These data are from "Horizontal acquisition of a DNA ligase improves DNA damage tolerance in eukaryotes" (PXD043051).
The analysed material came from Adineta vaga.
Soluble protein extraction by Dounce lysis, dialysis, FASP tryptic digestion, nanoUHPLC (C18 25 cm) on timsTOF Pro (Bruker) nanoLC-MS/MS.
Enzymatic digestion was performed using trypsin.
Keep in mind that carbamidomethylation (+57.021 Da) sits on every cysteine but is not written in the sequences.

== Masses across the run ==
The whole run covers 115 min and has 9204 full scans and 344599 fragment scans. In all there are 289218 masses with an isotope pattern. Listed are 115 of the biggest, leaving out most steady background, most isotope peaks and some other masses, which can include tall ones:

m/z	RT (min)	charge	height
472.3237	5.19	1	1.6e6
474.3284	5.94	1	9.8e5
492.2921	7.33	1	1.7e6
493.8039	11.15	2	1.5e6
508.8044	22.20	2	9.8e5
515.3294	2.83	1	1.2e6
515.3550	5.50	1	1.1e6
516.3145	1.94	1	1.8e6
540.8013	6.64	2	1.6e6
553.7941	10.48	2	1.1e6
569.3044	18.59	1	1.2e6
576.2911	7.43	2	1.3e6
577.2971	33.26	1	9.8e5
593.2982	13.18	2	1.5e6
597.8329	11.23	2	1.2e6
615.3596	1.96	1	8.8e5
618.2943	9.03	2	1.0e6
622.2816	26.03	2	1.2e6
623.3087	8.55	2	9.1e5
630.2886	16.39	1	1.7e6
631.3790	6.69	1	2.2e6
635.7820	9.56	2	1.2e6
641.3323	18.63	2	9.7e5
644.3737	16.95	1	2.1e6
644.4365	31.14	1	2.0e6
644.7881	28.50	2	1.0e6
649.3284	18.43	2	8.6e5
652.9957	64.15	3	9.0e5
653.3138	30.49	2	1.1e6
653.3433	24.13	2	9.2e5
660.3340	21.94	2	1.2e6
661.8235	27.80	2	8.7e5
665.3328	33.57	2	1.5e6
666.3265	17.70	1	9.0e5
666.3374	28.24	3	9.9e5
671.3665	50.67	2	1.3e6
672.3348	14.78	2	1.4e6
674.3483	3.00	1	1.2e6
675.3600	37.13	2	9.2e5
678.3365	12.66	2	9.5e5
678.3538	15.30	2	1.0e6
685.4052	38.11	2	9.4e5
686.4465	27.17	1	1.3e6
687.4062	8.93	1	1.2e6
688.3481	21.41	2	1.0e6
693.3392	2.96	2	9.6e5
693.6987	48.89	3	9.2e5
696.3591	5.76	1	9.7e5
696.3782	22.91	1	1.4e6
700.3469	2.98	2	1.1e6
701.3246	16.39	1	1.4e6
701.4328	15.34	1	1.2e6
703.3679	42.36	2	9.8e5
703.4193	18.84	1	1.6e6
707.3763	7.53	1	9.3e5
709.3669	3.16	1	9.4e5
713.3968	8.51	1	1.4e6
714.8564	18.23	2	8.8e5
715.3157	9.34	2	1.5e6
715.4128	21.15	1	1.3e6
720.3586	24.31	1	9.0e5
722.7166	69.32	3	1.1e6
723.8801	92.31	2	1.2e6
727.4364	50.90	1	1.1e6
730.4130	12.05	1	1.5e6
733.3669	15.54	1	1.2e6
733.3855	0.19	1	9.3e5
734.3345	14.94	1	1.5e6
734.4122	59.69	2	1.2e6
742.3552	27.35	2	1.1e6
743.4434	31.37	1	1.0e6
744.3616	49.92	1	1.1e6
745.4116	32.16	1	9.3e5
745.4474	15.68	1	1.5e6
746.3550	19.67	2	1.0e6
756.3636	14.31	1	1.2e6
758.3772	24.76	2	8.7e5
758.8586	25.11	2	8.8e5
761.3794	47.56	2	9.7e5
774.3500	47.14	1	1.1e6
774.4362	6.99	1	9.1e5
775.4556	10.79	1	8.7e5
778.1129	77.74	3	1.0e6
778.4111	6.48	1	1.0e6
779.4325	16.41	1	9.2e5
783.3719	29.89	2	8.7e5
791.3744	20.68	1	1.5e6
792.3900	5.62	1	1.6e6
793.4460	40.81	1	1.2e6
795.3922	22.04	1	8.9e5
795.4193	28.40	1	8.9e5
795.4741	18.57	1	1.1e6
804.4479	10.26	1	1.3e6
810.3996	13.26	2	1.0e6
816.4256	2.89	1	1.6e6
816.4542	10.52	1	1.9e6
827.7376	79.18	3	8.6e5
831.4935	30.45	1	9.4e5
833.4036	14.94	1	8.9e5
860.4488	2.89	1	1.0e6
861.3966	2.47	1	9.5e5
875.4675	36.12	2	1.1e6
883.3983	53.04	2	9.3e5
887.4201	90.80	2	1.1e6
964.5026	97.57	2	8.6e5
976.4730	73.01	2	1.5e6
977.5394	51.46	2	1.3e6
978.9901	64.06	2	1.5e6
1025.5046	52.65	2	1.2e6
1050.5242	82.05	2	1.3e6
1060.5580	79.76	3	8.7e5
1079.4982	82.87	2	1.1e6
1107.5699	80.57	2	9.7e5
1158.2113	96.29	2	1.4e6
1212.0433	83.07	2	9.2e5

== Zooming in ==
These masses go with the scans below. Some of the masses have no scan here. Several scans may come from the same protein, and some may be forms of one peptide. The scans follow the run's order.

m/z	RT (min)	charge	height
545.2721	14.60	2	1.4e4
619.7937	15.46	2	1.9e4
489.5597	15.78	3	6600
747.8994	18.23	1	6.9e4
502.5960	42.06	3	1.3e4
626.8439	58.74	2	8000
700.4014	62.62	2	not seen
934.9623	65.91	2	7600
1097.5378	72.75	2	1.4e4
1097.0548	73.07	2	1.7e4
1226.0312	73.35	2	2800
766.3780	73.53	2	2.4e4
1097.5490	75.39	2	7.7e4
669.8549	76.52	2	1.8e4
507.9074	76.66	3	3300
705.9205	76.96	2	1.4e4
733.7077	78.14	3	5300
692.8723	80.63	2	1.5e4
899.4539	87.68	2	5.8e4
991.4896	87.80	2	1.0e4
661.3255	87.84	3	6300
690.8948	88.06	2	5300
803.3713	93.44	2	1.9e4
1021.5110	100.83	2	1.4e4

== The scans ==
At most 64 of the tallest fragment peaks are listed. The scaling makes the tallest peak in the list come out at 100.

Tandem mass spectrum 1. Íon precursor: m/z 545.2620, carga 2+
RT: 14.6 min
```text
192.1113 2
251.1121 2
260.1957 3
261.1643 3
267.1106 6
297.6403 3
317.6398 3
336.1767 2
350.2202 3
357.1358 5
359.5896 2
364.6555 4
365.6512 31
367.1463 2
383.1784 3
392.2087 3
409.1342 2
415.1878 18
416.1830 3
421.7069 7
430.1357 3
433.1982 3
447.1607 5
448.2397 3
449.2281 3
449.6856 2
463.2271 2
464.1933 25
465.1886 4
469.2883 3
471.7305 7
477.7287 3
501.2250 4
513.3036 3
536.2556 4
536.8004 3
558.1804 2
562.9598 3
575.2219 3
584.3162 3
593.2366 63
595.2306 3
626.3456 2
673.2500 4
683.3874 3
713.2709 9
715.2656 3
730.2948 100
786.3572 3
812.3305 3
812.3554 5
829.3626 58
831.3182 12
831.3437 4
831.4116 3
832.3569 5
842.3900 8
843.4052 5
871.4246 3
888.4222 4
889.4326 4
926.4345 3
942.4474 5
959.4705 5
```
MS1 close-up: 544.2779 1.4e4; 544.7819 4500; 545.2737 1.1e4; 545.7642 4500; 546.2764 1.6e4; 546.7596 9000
Fragment ions: internal-HE 267.1106, internal-LVH 350.2202, y5-NH3 2+ 357.1358, y5 2+ 365.6512, y6 2+ 415.1878, y3 464.1933, y7 2+ 471.7305, p-H2O 2+ 536.2556, y4-H2O 575.2219, y4 593.2366, y5-NH3 713.2709, y5 730.2948, b6 786.3572, y6-NH3 812.3305, y6 829.3626, y7 942.4474
Interpretation: FLVHECER
Conf.: near certain, 99%

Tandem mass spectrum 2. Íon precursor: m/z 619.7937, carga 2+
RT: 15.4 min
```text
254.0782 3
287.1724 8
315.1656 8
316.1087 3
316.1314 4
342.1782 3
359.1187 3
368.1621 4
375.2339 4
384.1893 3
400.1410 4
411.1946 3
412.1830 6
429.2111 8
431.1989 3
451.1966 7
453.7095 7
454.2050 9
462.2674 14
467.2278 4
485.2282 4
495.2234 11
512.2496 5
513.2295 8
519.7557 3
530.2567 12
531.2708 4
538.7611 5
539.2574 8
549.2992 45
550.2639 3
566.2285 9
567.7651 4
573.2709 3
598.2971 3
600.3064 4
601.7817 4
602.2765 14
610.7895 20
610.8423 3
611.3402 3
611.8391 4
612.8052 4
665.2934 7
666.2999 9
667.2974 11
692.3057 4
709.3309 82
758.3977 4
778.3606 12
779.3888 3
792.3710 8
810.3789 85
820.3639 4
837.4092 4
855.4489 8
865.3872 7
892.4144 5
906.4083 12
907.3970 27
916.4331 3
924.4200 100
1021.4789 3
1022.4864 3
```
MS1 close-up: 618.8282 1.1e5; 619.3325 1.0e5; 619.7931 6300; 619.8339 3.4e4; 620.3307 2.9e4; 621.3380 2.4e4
Fragment ions: a4 287.1724, b4 315.1656, internal-GGLN 342.1782, y3 375.2339, b5-H2O 411.1946, b5-NH3 412.1830, b5 429.2111, y8-H2O 2+ 453.7095, y8-NH3 2+ 454.2050, y4 462.2674, b6-H2O 512.2496, b6-NH3 513.2295, b6 530.2567, y10-H2O 2+ 538.7611, y10-NH3 2+ 539.2574, y5 549.2992, y11-NH3 2+ 567.7651, p-H2O 2+ 610.7895, y6-NH3 692.3057, y6 709.3309, y7-H2O 792.3710, y7 810.3789, y8-H2O 906.4083, y8-NH3 907.3970, y8 924.4200
Interpretation: SGGLNTCSSSIR
Conf.: near certain, 99%

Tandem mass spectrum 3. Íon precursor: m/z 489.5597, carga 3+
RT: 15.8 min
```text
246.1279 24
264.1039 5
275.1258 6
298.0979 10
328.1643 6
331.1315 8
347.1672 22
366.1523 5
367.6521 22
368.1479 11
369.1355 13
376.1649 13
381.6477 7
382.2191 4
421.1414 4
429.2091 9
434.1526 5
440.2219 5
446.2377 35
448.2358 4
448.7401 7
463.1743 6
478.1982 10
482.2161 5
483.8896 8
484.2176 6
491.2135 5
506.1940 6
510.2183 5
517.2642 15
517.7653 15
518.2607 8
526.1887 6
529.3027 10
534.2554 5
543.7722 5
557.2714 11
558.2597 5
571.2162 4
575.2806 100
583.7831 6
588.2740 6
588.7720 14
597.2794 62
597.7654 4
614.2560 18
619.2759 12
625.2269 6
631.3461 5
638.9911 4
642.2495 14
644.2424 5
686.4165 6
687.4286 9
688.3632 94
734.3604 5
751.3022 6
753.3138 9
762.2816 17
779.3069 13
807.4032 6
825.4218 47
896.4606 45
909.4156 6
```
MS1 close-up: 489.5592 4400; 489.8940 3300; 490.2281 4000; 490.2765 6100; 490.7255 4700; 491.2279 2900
Fragment ions: a2 246.1279, internal-CH 298.0979, y3 347.1672, internal-CHA 369.1355, y4-NH3 429.2091, b3 434.1526, y8-NH3 2+ 440.2219, y4 446.2377, y8 2+ 448.7401, internal-LCHA 482.2161, p-NH3 3+ 483.8896, internal-CHAH 506.1940, y9 2+ 517.2642, y9 2+ iso1 517.7653, y5-H2O 557.2714, y5-NH3 558.2597, b4 571.2162, y5 575.2806, y10-H2O 2+ 588.2740, y10-NH3 2+ 588.7720, y10 2+ 597.2794, a5 614.2560, b5 642.2495, y6 688.3632, b6 779.3069, y7-H2O 807.4032, y7 825.4218, y8 896.4606
Interpretation: CLCHAHLEVGDR
Conf.: near certain, 99%

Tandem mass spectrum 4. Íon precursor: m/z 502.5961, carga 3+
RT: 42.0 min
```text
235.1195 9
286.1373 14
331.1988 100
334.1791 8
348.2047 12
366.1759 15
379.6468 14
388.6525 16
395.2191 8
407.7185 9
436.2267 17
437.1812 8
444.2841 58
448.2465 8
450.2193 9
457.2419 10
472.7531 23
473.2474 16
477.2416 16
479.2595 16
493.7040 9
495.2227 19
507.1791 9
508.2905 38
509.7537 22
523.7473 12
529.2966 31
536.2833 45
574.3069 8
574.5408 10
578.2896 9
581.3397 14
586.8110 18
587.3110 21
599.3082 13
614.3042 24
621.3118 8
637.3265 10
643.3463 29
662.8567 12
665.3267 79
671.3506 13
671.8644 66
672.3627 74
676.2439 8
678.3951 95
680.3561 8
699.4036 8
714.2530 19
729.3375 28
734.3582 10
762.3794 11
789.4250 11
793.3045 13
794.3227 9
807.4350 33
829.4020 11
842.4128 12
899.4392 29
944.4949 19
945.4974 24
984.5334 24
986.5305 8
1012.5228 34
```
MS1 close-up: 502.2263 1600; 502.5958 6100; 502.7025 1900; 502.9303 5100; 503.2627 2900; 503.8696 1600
Fragment ions: y3 331.1988, b3 334.1791, internal-PHL 348.2047, internal-DLH 366.1759, y7-H2O 2+ 395.2191, y4 444.2841, y12 3+ 448.2465, y8 2+ 472.7531, internal-LDLH 479.2595, internal-DLHE 495.2227, y9 2+ 529.2966, y10-NH3 2+ 578.2896, y5 581.3397, y10 2+ 586.8110, y10 2+ iso1 587.3110, y11 2+ 643.3463, y12-H2O 2+ 662.8567, y12 2+ 671.8644, y12 2+ iso1 672.3627, y6 678.3951, y7-H2O 789.4250, y7 807.4350, y8 944.4949
Interpretation: YGLDLHEPHLPSK
Conf.: near certain, 99%

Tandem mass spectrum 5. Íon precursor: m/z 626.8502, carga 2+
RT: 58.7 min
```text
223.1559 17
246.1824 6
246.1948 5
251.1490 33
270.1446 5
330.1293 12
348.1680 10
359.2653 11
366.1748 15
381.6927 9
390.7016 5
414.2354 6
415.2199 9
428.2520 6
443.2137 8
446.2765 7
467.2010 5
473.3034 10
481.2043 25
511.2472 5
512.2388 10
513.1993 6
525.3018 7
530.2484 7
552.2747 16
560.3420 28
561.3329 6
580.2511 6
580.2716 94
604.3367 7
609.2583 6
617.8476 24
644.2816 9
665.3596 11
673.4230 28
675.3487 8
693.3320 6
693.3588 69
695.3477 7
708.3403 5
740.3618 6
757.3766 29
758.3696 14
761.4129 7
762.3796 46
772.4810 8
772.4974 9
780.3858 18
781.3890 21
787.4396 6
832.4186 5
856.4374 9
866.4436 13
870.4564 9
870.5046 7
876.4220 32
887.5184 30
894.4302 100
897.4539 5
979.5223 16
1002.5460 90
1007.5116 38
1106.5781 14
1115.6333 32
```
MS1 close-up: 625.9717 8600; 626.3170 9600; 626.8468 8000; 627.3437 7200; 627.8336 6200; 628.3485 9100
Fragment ions: a2 223.1559, y2 246.1824, b2 251.1490, internal-DDV 330.1293, b3-H2O 348.1680, y3 359.2653, b3 366.1748, b7-H2O 2+ 381.6927, b7 2+ 390.7016, internal-VISN 414.2354, internal-DVIS 415.2199, internal-ISNL 428.2520, internal-LDDV 443.2137, y4 473.3034, b4 481.2043, a5 552.2747, y5 560.3420, b5 580.2716, p-H2O 2+ 617.8476, a6 665.3596, y6 673.4230, b6-H2O 675.3487, b6 693.3588, b7-H2O 762.3796, y7 772.4974, b7 780.3858, y8-NH3 870.5046, b8-H2O 876.4220, y8 887.5184, b8 894.4302, a9 979.5223, y9 1002.5460, b9 1007.5116, b10 1106.5781, y10 1115.6333
Interpretation: HLDDVISNLVK
Conf.: near certain, 99%

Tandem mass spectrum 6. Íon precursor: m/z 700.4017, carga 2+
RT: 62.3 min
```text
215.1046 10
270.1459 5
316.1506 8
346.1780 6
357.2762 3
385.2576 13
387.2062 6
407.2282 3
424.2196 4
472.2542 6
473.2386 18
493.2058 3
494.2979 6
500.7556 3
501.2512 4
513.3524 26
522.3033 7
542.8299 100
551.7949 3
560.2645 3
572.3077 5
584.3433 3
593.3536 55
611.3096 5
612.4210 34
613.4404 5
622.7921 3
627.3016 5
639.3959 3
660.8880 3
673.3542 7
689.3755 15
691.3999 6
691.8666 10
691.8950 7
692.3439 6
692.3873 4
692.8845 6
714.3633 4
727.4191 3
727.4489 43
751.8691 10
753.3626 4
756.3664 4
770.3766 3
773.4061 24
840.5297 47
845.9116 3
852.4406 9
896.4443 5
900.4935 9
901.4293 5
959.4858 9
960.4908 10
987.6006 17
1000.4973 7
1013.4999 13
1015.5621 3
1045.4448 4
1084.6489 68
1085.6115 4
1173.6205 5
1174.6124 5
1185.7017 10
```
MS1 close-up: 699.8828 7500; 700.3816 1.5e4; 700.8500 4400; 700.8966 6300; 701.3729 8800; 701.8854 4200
Fragment ions: b2 215.1046, b3 316.1506, internal-TPF 346.1780, y3 385.2576, internal-PFLD 473.2386, y8 2+ 494.2979, y4 513.3524, y9 2+ 542.8299, b5 560.2645, internal-PFLDV 572.3077, y10-H2O 2+ 584.3433, y10 2+ 593.3536, y5 612.4210, b6 673.3542, p-H2O 2+ 691.3999, p-NH3 2+ 691.8950, y6 727.4489, b7-H2O 770.3766, y7 840.5297, y8 987.6006, b9 1015.5621, y9 1084.6489, y10 1185.7017
Interpretation: DVTPFLDVKPIR
Conf.: near certain, 99%

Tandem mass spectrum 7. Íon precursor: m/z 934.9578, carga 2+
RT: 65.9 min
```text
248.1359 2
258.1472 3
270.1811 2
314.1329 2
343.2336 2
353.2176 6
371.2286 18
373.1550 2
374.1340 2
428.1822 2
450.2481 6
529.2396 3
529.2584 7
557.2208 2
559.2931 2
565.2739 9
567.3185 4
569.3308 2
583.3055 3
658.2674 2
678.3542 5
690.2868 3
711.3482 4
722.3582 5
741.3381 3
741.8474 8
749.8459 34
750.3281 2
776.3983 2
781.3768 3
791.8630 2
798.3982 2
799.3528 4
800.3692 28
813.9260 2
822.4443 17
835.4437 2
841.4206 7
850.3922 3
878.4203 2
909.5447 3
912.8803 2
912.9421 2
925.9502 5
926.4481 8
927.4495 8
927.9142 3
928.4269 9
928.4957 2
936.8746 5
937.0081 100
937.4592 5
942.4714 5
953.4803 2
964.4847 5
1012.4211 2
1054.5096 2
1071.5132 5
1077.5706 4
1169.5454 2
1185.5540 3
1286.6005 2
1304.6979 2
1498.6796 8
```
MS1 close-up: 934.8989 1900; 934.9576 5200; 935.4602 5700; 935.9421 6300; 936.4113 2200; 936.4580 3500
Fragment ions: internal-GVT 258.1472, b3 270.1811, internal-TPD 314.1329, a4 343.2336, b4-H2O 353.2176, b4 371.2286, y3 450.2481, internal-PDTNE 557.2208, y4 565.2739, b6 583.3055, internal-PDTNET 658.2674, y5 678.3542, y12-NH3 2+ 741.3381, y12 2+ 749.8459, b8-NH3 781.3768, y13-NH3 2+ 791.8630, b8 798.3982, y13 2+ 800.3692, y6 841.4206, y15 2+ 878.4203, p-H2O 2+ 925.9502, p-NH3 2+ 926.4481, b9 927.4495, y7 942.4714, y8 1071.5132, y9 1185.5540, y10 1286.6005, y12 1498.6796
Interpretation: LGVTPDTNETYLDQFR
Conf.: near certain, 99%

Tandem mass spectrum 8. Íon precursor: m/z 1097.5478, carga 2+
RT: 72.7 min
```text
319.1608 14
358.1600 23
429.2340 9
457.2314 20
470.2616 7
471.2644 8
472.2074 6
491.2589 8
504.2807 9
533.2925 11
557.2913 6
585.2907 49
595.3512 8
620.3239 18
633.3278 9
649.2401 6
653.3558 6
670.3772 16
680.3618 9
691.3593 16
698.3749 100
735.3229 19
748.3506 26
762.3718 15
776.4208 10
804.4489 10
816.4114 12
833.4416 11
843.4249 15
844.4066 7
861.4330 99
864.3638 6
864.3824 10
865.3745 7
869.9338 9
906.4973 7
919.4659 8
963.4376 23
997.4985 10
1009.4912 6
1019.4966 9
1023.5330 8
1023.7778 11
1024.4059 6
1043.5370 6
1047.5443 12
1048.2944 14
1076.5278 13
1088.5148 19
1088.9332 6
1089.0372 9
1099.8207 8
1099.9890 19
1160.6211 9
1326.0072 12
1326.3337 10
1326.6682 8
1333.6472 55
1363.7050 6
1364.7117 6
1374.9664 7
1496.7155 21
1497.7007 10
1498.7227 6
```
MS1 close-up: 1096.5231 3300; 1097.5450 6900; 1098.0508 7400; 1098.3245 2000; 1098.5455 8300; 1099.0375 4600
Fragment ions: y3 319.1608, b3 358.1600, a4 429.2340, b4 457.2314, internal-EVQL 470.2616, internal-VQLY 504.2807, y5 533.2925, a5 557.2913, b5 585.2907, y6 620.3239, a6 670.3772, b6-H2O 680.3618, y7 691.3593, b6 698.3749, y8 804.4489, a7 833.4416, b7-H2O 843.4249, b7-NH3 844.4066, b7 861.4330, p-NH3 2+ 1089.0372, y13 1333.6472, y14 1496.7155
Interpretation: IDEVQLYPDSETLASTIN[Deamidated]GK
Conf.: very likely, 95%

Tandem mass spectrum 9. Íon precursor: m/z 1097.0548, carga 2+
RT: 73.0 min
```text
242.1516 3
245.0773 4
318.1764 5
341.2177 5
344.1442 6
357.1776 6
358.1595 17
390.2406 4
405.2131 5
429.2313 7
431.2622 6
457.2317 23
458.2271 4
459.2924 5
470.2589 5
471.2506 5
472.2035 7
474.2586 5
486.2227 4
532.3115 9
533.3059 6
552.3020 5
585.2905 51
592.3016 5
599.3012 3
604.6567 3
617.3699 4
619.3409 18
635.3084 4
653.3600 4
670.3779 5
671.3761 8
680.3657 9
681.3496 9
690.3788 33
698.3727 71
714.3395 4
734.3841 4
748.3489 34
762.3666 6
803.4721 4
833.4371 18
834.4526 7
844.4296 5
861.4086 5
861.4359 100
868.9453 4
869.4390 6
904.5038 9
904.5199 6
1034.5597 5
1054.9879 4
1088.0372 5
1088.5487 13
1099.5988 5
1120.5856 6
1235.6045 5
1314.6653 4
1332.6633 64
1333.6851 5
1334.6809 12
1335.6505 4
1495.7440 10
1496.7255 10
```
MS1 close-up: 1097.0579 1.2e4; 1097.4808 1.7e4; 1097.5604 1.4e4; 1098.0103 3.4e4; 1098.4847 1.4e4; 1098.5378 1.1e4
Against scan 8, the neutral mass is about 0.99 Da lighter. The peaks in common include that scan's b3, b4, b5, b6 and b7. Shifted by that mass: scan 8's y3 to 318.1764, y5 to 532.3115, y6 to 619.3409, y7 to 690.3788, y8 to 803.4721.
Fragment ions: internal-QL 242.1516, internal-DE 245.0773, y3 318.1764, internal-VQL 341.2177, internal-DEV 344.1442, internal-EVQ 357.1776, b3 358.1595, internal-QLY 405.2131, y4 431.2622, b4 457.2317, internal-EVQL 470.2589, internal-DEVQ 472.2035, y5 532.3115, b5 585.2905, y6 619.3409, a6 670.3779, b6-H2O 680.3657, b6-NH3 681.3496, y7 690.3788, b6 698.3727, y8 803.4721, a7 833.4371, b7 861.4359, y16 2+ 868.9453, y9 904.5038, p-H2O 2+ 1088.0372, p-NH3 2+ 1088.5487, y11 1120.5856, y12 1235.6045, y13-H2O 1314.6653, y13 1332.6633, y14 1495.7440
Interpretation: IDEVQLYPDSETLASTINGK
Conf.: near certain, 99%

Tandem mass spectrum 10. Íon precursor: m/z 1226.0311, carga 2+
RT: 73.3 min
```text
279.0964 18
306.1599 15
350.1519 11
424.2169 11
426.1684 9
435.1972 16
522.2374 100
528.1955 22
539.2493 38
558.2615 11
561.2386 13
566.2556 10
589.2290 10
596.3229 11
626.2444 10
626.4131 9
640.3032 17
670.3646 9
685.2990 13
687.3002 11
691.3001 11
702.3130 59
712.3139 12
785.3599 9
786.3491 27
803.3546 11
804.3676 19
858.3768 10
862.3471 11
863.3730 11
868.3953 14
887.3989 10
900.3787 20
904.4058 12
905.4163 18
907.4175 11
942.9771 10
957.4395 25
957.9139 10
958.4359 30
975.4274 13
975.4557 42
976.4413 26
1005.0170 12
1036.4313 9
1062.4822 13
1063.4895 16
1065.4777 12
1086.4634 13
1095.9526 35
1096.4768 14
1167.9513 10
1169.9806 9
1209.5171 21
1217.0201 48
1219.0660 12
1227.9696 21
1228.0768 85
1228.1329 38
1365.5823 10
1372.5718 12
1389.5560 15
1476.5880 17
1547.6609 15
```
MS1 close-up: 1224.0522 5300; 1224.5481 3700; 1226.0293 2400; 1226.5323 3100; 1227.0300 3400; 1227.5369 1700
Fragment ions: internal-YD 279.0964, y2 306.1599, b3 424.2169, internal-FYD 426.1684, y3 435.1972, y4 522.2374, b4 539.2493, internal-FYDY 589.2290, y5 685.2990, b5 702.3130, b6-H2O 785.3599, y6 786.3491, b6 803.3546, y7 900.3787, b7 904.4058, b8-H2O 957.4395, b8-H2O iso1 958.4359, b8 975.4557, b9 1062.4822, b9 iso1 1063.4895, y8 1086.4634, y18 2+ 1095.9526, p-H2O 2+ 1217.0201, b12 1365.5823, y11-NH3 1372.5718, y11 1389.5560, y12 1476.5880, y13 1547.6609
Interpretation: IFYDYTTASSTDWNTYSEMR
Conf.: near certain, 99%

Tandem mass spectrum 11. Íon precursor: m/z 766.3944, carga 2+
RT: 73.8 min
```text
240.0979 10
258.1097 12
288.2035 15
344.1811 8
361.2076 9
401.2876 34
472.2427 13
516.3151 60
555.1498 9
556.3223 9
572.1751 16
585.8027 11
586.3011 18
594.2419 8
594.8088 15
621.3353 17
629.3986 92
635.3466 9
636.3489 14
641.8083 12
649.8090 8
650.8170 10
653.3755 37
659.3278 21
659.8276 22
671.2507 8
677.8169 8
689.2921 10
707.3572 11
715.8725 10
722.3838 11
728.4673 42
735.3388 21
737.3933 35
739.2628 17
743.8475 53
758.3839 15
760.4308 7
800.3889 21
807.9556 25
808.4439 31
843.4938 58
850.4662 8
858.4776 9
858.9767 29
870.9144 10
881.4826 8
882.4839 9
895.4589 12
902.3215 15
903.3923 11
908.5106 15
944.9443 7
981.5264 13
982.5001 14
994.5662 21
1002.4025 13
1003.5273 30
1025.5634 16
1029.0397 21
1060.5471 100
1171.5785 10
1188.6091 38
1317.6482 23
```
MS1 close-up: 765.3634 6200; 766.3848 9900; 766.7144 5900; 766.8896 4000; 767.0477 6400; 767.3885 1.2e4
Fragment ions: internal-EQ-H2O 240.0979, internal-EQ 258.1097, y2 288.2035, b3 344.1811, y3 401.2876, b4 472.2427, y4 516.3151, y10-H2O 2+ 585.8027, y10 2+ 594.8088, y5 629.3986, y11-NH3 2+ 650.8170, y11 2+ 659.3278, y11 2+ iso1 659.8276, b6 689.2921, y12-NH3 2+ 707.3572, y12 2+ 715.8725, y6 728.4673, y7 843.4938, b8 903.3923, y8 1003.5273, y9 1060.5471, y10-NH3 1171.5785, y10 1188.6091, y11 1317.6482
Interpretation: TIEQGCDVLDILR
Conf.: toss-up, 50%
Alternatives: TLEQGCDVLDILR (toss-up, 50%)
Mass alone cannot separate the I and L versions.

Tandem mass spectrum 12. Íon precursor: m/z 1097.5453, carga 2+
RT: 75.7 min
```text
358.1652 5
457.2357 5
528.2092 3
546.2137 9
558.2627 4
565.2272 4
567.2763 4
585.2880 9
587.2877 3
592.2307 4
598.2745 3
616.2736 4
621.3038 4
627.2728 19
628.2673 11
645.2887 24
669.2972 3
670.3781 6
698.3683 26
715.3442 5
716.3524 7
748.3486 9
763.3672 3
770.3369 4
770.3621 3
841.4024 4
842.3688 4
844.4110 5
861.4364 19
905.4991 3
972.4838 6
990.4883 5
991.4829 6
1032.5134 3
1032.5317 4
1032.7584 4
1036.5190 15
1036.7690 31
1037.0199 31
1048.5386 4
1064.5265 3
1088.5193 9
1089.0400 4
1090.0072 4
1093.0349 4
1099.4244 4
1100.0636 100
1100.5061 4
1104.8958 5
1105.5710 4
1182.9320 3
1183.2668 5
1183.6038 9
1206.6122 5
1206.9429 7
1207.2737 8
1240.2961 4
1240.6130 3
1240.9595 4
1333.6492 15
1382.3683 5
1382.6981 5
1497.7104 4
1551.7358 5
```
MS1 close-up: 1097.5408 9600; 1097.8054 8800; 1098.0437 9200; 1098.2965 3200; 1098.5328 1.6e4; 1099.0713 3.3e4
Fragment ions: none made
Interpretation: no reliable match

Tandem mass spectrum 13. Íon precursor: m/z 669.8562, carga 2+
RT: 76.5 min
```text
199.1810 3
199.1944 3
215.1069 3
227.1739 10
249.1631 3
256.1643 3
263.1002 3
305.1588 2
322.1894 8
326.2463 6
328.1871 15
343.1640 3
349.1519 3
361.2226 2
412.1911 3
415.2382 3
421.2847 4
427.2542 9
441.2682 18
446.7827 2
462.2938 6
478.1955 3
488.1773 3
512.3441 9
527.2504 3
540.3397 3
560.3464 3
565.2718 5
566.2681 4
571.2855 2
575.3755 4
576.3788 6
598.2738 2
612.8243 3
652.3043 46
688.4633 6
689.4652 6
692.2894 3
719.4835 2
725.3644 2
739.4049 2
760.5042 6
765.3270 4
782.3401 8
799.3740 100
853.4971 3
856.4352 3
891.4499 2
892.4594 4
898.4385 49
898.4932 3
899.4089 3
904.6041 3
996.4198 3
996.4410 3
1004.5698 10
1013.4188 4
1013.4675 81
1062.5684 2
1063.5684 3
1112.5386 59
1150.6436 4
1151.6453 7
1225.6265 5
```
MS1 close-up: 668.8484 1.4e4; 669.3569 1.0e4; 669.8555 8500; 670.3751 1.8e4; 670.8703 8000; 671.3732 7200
Fragment ions: a2 199.1810, b2 227.1739, y2-NH3 305.1588, y2 322.1894, b3 326.2463, internal-LVD 328.1871, internal-FSN 349.1519, internal-LVDV 427.2542, b4 441.2682, internal-FSNE 478.1955, a5 512.3441, b5 540.3397, y4 565.2718, y5 652.3043, y6-NH3 782.3401, y6 799.3740, y7 898.4385, y8-NH3 996.4410, y8 1013.4675, y9 1112.5386, y10 1225.6265
Interpretation: ILVDVFSNEFR
Conf.: near certain, 99%

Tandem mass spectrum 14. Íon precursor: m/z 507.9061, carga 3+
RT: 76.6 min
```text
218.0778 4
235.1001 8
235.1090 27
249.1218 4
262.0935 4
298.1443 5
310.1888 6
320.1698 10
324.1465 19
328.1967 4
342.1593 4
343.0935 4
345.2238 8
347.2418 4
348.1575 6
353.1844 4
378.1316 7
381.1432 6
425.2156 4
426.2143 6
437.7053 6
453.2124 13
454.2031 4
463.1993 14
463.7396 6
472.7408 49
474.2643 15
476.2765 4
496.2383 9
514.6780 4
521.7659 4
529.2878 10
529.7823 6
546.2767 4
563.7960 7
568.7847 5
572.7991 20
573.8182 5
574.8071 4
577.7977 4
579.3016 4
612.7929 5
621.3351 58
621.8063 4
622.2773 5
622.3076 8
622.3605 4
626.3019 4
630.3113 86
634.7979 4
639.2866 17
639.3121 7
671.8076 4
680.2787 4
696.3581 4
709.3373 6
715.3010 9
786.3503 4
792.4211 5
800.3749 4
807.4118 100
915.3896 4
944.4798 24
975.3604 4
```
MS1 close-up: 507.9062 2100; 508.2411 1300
Fragment ions: a2 235.1090, internal-HW 324.1465, y3-NH3 328.1967, y3 345.2238, internal-FEA 348.1575, b3 378.1316, internal-DSLH 453.2124, internal-WFE 463.1993, y7-H2O 2+ 463.7396, y7 2+ 472.7408, y4 474.2643, y8 2+ 529.2878, y9-H2O 2+ 563.7960, y9 2+ 572.7991, y5 621.3351, y10-NH3 2+ 621.8063, y10 2+ 630.3113, b6 715.3010, y6 807.4118, y7 944.4798
Interpretation: DFDSLHWFEAVR
Conf.: near certain, 99%

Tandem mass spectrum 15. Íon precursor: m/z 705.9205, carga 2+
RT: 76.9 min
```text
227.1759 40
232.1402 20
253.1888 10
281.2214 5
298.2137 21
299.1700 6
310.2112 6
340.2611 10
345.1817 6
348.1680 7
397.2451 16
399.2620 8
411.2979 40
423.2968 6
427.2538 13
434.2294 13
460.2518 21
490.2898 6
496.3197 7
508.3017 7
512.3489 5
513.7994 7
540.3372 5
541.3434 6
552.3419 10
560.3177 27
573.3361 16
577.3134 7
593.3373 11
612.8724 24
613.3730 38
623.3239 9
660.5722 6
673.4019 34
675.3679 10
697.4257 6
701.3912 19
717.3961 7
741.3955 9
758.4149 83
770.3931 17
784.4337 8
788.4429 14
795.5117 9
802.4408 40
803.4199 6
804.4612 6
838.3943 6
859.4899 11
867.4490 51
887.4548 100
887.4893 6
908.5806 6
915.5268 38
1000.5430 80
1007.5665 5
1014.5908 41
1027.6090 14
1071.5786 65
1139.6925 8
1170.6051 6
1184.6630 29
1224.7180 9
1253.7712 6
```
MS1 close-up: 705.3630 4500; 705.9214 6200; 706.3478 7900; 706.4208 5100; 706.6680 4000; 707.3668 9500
Fragment ions: b2 227.1759, y2 232.1402, internal-LIA 298.2137, internal-GQL 299.1700, b3 340.2611, b4 411.2979, internal-IALE 427.2538, y4 460.2518, y5 573.3361, y6 701.3912, y7-NH3 741.3955, y7 758.4149, y8 887.4548, y9 1000.5430, y10 1071.5786, y11 1184.6630
Interpretation: ILIALEGQLLDGR
Conf.: toss-up, 50%
Alternatives: ILLALEGQLLDGR (toss-up, 50%)
Mass alone cannot separate the I and L versions.

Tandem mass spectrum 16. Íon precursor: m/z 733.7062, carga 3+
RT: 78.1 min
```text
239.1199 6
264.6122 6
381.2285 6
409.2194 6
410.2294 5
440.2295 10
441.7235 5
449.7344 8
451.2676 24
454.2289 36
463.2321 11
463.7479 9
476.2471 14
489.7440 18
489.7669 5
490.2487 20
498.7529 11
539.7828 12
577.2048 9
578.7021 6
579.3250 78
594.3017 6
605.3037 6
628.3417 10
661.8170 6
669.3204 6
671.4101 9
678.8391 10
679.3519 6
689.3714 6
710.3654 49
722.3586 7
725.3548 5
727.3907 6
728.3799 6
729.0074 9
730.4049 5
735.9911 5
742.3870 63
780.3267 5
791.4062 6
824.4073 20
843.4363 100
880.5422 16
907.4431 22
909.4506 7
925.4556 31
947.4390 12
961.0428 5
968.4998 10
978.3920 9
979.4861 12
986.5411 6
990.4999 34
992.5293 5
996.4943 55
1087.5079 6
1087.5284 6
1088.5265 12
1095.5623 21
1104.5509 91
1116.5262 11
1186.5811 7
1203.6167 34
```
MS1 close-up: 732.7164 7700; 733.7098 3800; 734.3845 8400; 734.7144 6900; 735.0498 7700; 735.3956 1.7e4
Fragment ions: b4 409.2194, y3 451.2676, b9-H2O 2+ 454.2289, b9 2+ 463.2321, b10-H2O 2+ 489.7440, b10-H2O 2+ iso1 490.2487, b10 2+ 498.7529, b6 579.3250, b12 2+ 605.3037, b13 2+ 678.8391, y11-H2O 2+ 679.3519, b7 710.3654, y5-NH3 725.3548, y5 742.3870, b8 824.4073, y6 843.4363, b9-H2O 907.4431, b9 925.4556, a10 968.4998, y7 990.4999, b10 996.4943, y8-NH3 1087.5284, b11 1095.5623, y8 1104.5509, y9-NH3 1186.5811, y9 1203.6167
Interpretation: THGIGIMNTAVNFTYQYLR
Conf.: near certain, 99%

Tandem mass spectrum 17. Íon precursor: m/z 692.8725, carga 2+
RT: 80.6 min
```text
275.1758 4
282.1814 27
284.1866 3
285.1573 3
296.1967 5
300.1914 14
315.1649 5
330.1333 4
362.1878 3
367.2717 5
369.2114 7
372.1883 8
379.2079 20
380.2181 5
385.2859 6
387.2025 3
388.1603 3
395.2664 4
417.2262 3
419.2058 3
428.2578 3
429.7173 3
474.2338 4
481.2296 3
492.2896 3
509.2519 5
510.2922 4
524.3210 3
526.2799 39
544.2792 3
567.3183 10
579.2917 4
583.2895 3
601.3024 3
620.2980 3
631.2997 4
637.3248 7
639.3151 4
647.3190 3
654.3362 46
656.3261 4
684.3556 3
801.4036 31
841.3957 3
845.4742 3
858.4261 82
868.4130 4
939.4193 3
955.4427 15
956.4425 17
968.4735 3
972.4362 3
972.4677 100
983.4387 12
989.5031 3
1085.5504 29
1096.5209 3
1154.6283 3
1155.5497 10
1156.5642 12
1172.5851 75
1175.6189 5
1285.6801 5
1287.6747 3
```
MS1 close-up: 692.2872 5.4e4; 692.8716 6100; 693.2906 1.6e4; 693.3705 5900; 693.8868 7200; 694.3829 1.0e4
Fragment ions: b3-H2O 282.1814, internal-ING 285.1573, b3 300.1914, internal-SIN 315.1649, internal-SING 372.1883, y3 379.2079, b4-H2O 395.2664, y7 2+ 429.7173, y4-NH3 509.2519, b5-NH3 510.2922, y4 526.2799, b6-NH3 567.3183, y5 654.3362, p-NH3 2+ 684.3556, y6 801.4036, y7-NH3 841.3957, y7 858.4261, y8-NH3 955.4427, y8-NH3 iso1 956.4425, y8 972.4677, b9-NH3 989.5031, y9 1085.5504, y10-NH3 1155.5497, y10 1172.5851, y11 1285.6801
Interpretation: VLSINGFQFFGR
Conf.: near certain, 99%

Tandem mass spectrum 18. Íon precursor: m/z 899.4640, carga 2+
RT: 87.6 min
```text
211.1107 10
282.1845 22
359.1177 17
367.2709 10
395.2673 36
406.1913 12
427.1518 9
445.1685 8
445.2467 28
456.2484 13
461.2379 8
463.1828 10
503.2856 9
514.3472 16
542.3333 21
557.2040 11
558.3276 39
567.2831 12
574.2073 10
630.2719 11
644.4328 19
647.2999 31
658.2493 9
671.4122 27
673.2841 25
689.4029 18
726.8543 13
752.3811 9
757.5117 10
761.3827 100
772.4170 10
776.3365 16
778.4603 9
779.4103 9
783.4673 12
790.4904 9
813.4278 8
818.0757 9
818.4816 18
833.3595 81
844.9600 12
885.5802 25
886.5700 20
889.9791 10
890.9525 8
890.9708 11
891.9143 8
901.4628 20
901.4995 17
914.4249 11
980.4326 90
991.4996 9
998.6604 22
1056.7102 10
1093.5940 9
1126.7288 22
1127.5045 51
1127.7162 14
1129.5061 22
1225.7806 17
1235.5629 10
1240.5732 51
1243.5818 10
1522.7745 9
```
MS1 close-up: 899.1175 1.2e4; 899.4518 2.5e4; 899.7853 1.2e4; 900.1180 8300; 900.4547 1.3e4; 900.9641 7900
Fragment ions: internal-IPAI 395.2673, b4 445.2467, y4 461.2379, internal-PAIIF 542.3333, b5 558.3276, y6-NH3 630.2719, y6 647.2999, b6 671.4122, internal-PAIIFF 689.4029, y14-H2O 2+ 752.3811, y14 2+ 761.3827, y7 776.3365, a7 790.4904, b7 818.4816, y8 833.3595, p-NH3 2+ 890.9525, y9 980.4326, y10 1127.5045, y11 1240.5732
Interpretation: YIPAIIFFGEGEQDAK
Conf.: near certain, 99%

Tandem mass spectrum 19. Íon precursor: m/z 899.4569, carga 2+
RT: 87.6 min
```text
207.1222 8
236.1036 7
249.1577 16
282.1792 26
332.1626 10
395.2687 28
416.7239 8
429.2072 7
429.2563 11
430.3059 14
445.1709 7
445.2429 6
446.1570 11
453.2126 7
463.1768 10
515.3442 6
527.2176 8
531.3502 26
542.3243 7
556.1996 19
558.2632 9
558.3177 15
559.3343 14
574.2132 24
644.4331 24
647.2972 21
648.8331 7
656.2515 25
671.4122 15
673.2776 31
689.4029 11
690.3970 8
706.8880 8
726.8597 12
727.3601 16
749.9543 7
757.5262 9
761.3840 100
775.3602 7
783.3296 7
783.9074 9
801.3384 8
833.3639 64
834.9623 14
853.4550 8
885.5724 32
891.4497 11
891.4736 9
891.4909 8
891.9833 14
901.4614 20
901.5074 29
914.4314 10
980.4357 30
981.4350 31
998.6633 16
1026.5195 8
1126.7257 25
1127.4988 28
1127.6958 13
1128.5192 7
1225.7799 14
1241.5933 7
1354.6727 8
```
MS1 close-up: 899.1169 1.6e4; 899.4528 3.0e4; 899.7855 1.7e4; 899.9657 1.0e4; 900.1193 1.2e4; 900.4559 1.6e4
The same precursor as scan 18 and at about the same time. The peaks in common include scan 18's b4, b6, y6, y8, y9, y10 and y14 2+.
Fragment ions: a2 249.1577, internal-IPA 282.1792, b4 445.2429, y6 647.2972, b6 671.4122, internal-PAIIFF 689.4029, y14 2+ 761.3840, y8 833.3639, y9 980.4357, y9 iso1 981.4350, y10 1127.4988
Interpretation: YIPAIIFFGEGEQDAK
Conf.: very likely, 90%

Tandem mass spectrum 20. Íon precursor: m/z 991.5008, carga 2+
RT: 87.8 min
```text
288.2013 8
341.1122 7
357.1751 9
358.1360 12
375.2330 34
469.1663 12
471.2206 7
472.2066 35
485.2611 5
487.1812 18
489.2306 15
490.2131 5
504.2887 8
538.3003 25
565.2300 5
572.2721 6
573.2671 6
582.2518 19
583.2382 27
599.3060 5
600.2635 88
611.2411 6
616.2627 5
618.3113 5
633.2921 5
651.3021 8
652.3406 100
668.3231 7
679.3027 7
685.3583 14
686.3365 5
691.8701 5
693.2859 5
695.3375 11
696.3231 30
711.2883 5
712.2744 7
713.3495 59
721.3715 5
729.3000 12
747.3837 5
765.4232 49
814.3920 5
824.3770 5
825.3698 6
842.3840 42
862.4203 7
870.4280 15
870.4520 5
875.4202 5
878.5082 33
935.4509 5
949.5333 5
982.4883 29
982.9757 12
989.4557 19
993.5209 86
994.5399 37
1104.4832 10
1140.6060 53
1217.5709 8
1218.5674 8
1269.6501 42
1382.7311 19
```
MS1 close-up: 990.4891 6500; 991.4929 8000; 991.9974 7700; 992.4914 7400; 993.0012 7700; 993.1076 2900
Fragment ions: y2 288.2013, b3 357.1751, internal-NDQ 358.1360, y3 375.2330, internal-NDQL 471.2206, b4 472.2066, internal-ENDQ 487.1812, y4 538.3003, b5-H2O 582.2518, b5-NH3 583.2382, b5 600.2635, y5 652.3406, y11 2+ 691.8701, b6-H2O 695.3375, b6-NH3 696.3231, b6 713.3495, y12-NH3 2+ 747.3837, y6 765.4232, a7 814.3920, b7-H2O 824.3770, b7-NH3 825.3698, b7 842.3840, y14 2+ 870.4280, y7 878.5082, p-H2O 2+ 982.4883, p-NH3 2+ 982.9757, b8 989.4557, y8 993.5209, b9 1104.4832, y9 1140.6060, b10 1217.5709, b10 iso1 1218.5674, y10 1269.6501, y11 1382.7311
Interpretation: IENDQLEFDLLNYSLR
Conf.: near certain, 99%

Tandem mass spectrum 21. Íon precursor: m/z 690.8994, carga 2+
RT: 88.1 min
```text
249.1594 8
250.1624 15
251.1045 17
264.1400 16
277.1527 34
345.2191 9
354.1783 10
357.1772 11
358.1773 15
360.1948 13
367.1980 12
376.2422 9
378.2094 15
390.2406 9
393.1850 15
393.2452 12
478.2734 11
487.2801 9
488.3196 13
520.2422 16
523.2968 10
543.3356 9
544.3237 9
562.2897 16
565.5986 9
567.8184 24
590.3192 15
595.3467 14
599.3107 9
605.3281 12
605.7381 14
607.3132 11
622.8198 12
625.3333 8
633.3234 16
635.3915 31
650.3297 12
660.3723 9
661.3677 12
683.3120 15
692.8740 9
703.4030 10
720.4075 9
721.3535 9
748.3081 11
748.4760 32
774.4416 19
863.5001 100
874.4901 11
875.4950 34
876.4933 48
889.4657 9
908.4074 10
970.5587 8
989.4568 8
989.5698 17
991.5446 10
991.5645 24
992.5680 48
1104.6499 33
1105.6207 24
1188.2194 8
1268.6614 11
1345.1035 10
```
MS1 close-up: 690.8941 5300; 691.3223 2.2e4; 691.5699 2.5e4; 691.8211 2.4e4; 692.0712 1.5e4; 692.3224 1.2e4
Fragment ions: a2 249.1594, b2 277.1527, internal-LQD 357.1772, b3 390.2406, y8-H2O 2+ 487.2801, y4 488.3196, internal-YLQD 520.2422, a5 605.3281, b5 633.3234, y5 635.3915, y6 748.4760, y7 863.5001, y8 991.5645, y9 1104.6499
Interpretation: LYLQDLFLTVR
Conf.: near certain, 99%

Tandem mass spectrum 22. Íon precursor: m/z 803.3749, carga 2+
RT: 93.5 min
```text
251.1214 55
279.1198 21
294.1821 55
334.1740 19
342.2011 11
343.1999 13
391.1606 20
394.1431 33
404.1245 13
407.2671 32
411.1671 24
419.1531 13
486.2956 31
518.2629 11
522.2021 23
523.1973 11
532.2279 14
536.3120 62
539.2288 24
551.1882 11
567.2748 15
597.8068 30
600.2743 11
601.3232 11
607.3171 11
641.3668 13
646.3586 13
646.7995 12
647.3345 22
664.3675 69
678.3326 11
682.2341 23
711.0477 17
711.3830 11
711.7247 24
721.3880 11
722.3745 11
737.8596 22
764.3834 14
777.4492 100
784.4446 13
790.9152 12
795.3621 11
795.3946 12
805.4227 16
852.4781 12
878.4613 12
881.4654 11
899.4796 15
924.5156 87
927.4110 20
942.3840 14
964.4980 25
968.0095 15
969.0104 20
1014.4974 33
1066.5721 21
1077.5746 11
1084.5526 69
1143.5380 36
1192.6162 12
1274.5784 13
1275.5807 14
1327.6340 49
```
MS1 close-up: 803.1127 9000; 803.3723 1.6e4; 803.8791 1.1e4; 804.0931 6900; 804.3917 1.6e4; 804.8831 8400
Fragment ions: a2 251.1214, b2 279.1198, y2 294.1821, internal-FDQ 391.1606, b3 394.1431, internal-DQC 404.1245, y3 407.2671, internal-FLQE 518.2629, b4 522.2021, y4 536.3120, y9-H2O 2+ 597.8068, y5-H2O 646.3586, y5-NH3 647.3345, y5 664.3675, b5 682.2341, y11 2+ 737.8596, y6 777.4492, y7 924.5156, b7 942.3840, y8 1084.5526, y10 1327.6340
Interpretation: MFDQCFLQELFK
Conf.: near certain, 99%

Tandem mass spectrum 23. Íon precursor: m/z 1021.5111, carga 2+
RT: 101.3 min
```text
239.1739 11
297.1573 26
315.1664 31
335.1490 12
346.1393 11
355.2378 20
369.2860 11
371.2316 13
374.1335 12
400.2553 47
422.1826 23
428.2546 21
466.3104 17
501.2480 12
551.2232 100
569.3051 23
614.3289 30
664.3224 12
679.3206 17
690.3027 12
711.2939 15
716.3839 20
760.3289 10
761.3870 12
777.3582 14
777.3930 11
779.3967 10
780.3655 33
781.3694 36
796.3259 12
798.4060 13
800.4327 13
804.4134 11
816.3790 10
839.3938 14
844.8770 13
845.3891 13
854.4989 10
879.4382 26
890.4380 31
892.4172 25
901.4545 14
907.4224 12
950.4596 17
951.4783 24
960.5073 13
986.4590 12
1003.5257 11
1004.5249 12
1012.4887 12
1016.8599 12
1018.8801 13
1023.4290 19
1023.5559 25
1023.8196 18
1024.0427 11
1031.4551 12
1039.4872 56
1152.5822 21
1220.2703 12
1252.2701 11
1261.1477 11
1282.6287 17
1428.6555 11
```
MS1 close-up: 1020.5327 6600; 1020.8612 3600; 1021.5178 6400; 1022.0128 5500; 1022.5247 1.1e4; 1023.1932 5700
Fragment ions: b3-H2O 297.1573, b3 315.1664, y2 335.1490, a4 400.2553, y3 422.1826, b4 428.2546, internal-SNIW 501.2480, y4 551.2232, b5 614.3289, y6 777.3930, b7 890.4380, y7 892.4172, b8 1003.5257, b8 iso1 1004.5249, p-H2O 2+ 1012.4887, y8 1039.4872, y9 1152.5822
Interpretation: LSNIWFEIFDLIESCR
Conf.: near certain, 99%

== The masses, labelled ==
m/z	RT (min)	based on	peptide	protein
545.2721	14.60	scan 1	FLVHECER	WASH complex subunit 7 (A0A815F5W1)
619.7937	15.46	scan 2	SGGLNTCSSSIR	WASH complex subunit 7 (A0A815F5W1)
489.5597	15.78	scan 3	CLCHAHLEVGDR	WASH complex subunit 7 (A0A815F5W1)
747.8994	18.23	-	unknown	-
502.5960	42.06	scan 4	YGLDLHEPHLPSK	WASH complex subunit 7 (A0A815F5W1)
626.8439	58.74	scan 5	HLDDVISNLVK	WASH complex subunit 7 (A0A815F5W1)
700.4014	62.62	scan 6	DVTPFLDVKPIR	WASH complex subunit 7 (A0A815F5W1)
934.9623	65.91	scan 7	LGVTPDTNETYLDQFR	WASH complex subunit 7 (A0A815F5W1)
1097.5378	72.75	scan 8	IDEVQLYPDSETLASTIN[Deamidated]GK	Uncharacterized protein (A0A814I366)
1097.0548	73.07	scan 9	IDEVQLYPDSETLASTINGK	Uncharacterized protein (A0A814I366)
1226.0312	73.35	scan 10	IFYDYTTASSTDWNTYSEMR	WASH complex subunit 7 (A0A815F5W1)
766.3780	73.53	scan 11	TIEQGCDVLDILR (I or L uncertain)	WASH complex subunit 7 (A0A815F5W1)
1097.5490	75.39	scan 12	unknown	-
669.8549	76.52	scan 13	ILVDVFSNEFR	WASH complex subunit 7 (A0A815F5W1)
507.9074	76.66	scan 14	DFDSLHWFEAVR	WASH complex subunit 7 (A0A815F5W1)
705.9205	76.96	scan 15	ILIALEGQLLDGR (I or L uncertain)	WASH complex subunit 7 (A0A815F5W1)
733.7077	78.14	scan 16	THGIGIMNTAVNFTYQYLR	WASH complex subunit 7 (A0A815F5W1)
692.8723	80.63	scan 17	VLSINGFQFFGR	Uncharacterized protein (A0A814I366)
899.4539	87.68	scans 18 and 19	YIPAIIFFGEGEQDAK	a variant or close relative of WASH complex subunit 7 (A0A815F5W1)
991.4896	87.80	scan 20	IENDQLEFDLLNYSLR	WASH complex subunit 7 (A0A815F5W1)
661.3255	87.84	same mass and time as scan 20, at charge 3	IENDQLEFDLLNYSLR	WASH complex subunit 7 (A0A815F5W1)
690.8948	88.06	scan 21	LYLQDLFLTVR	WASH complex subunit 7 (A0A815F5W1)
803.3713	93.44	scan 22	MFDQCFLQELFK	WASH complex subunit 7 (A0A815F5W1)
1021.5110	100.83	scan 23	LSNIWFEIFDLIESCR	Uncharacterized protein (A0A814I366)

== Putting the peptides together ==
- Scans 1, 2, 3, 4, 5, 6, 7, 10, 11, 13, 14, 15, 16, 18, 19, 20, 21 and 22: 17 peptides of WASH complex subunit 7 (XAT740_LOCUS29918, A0A815F5W1, Adineta ricciae) or of its close relatives.
- Scans 8, 9, 17 and 23: 3 peptides of Uncharacterized protein (EDS130_LOCUS15788, A0A814I366, Adineta ricciae). These scans cover residues 1275-1290, 1378-1397 and 1566-1577 of its 1713 residues.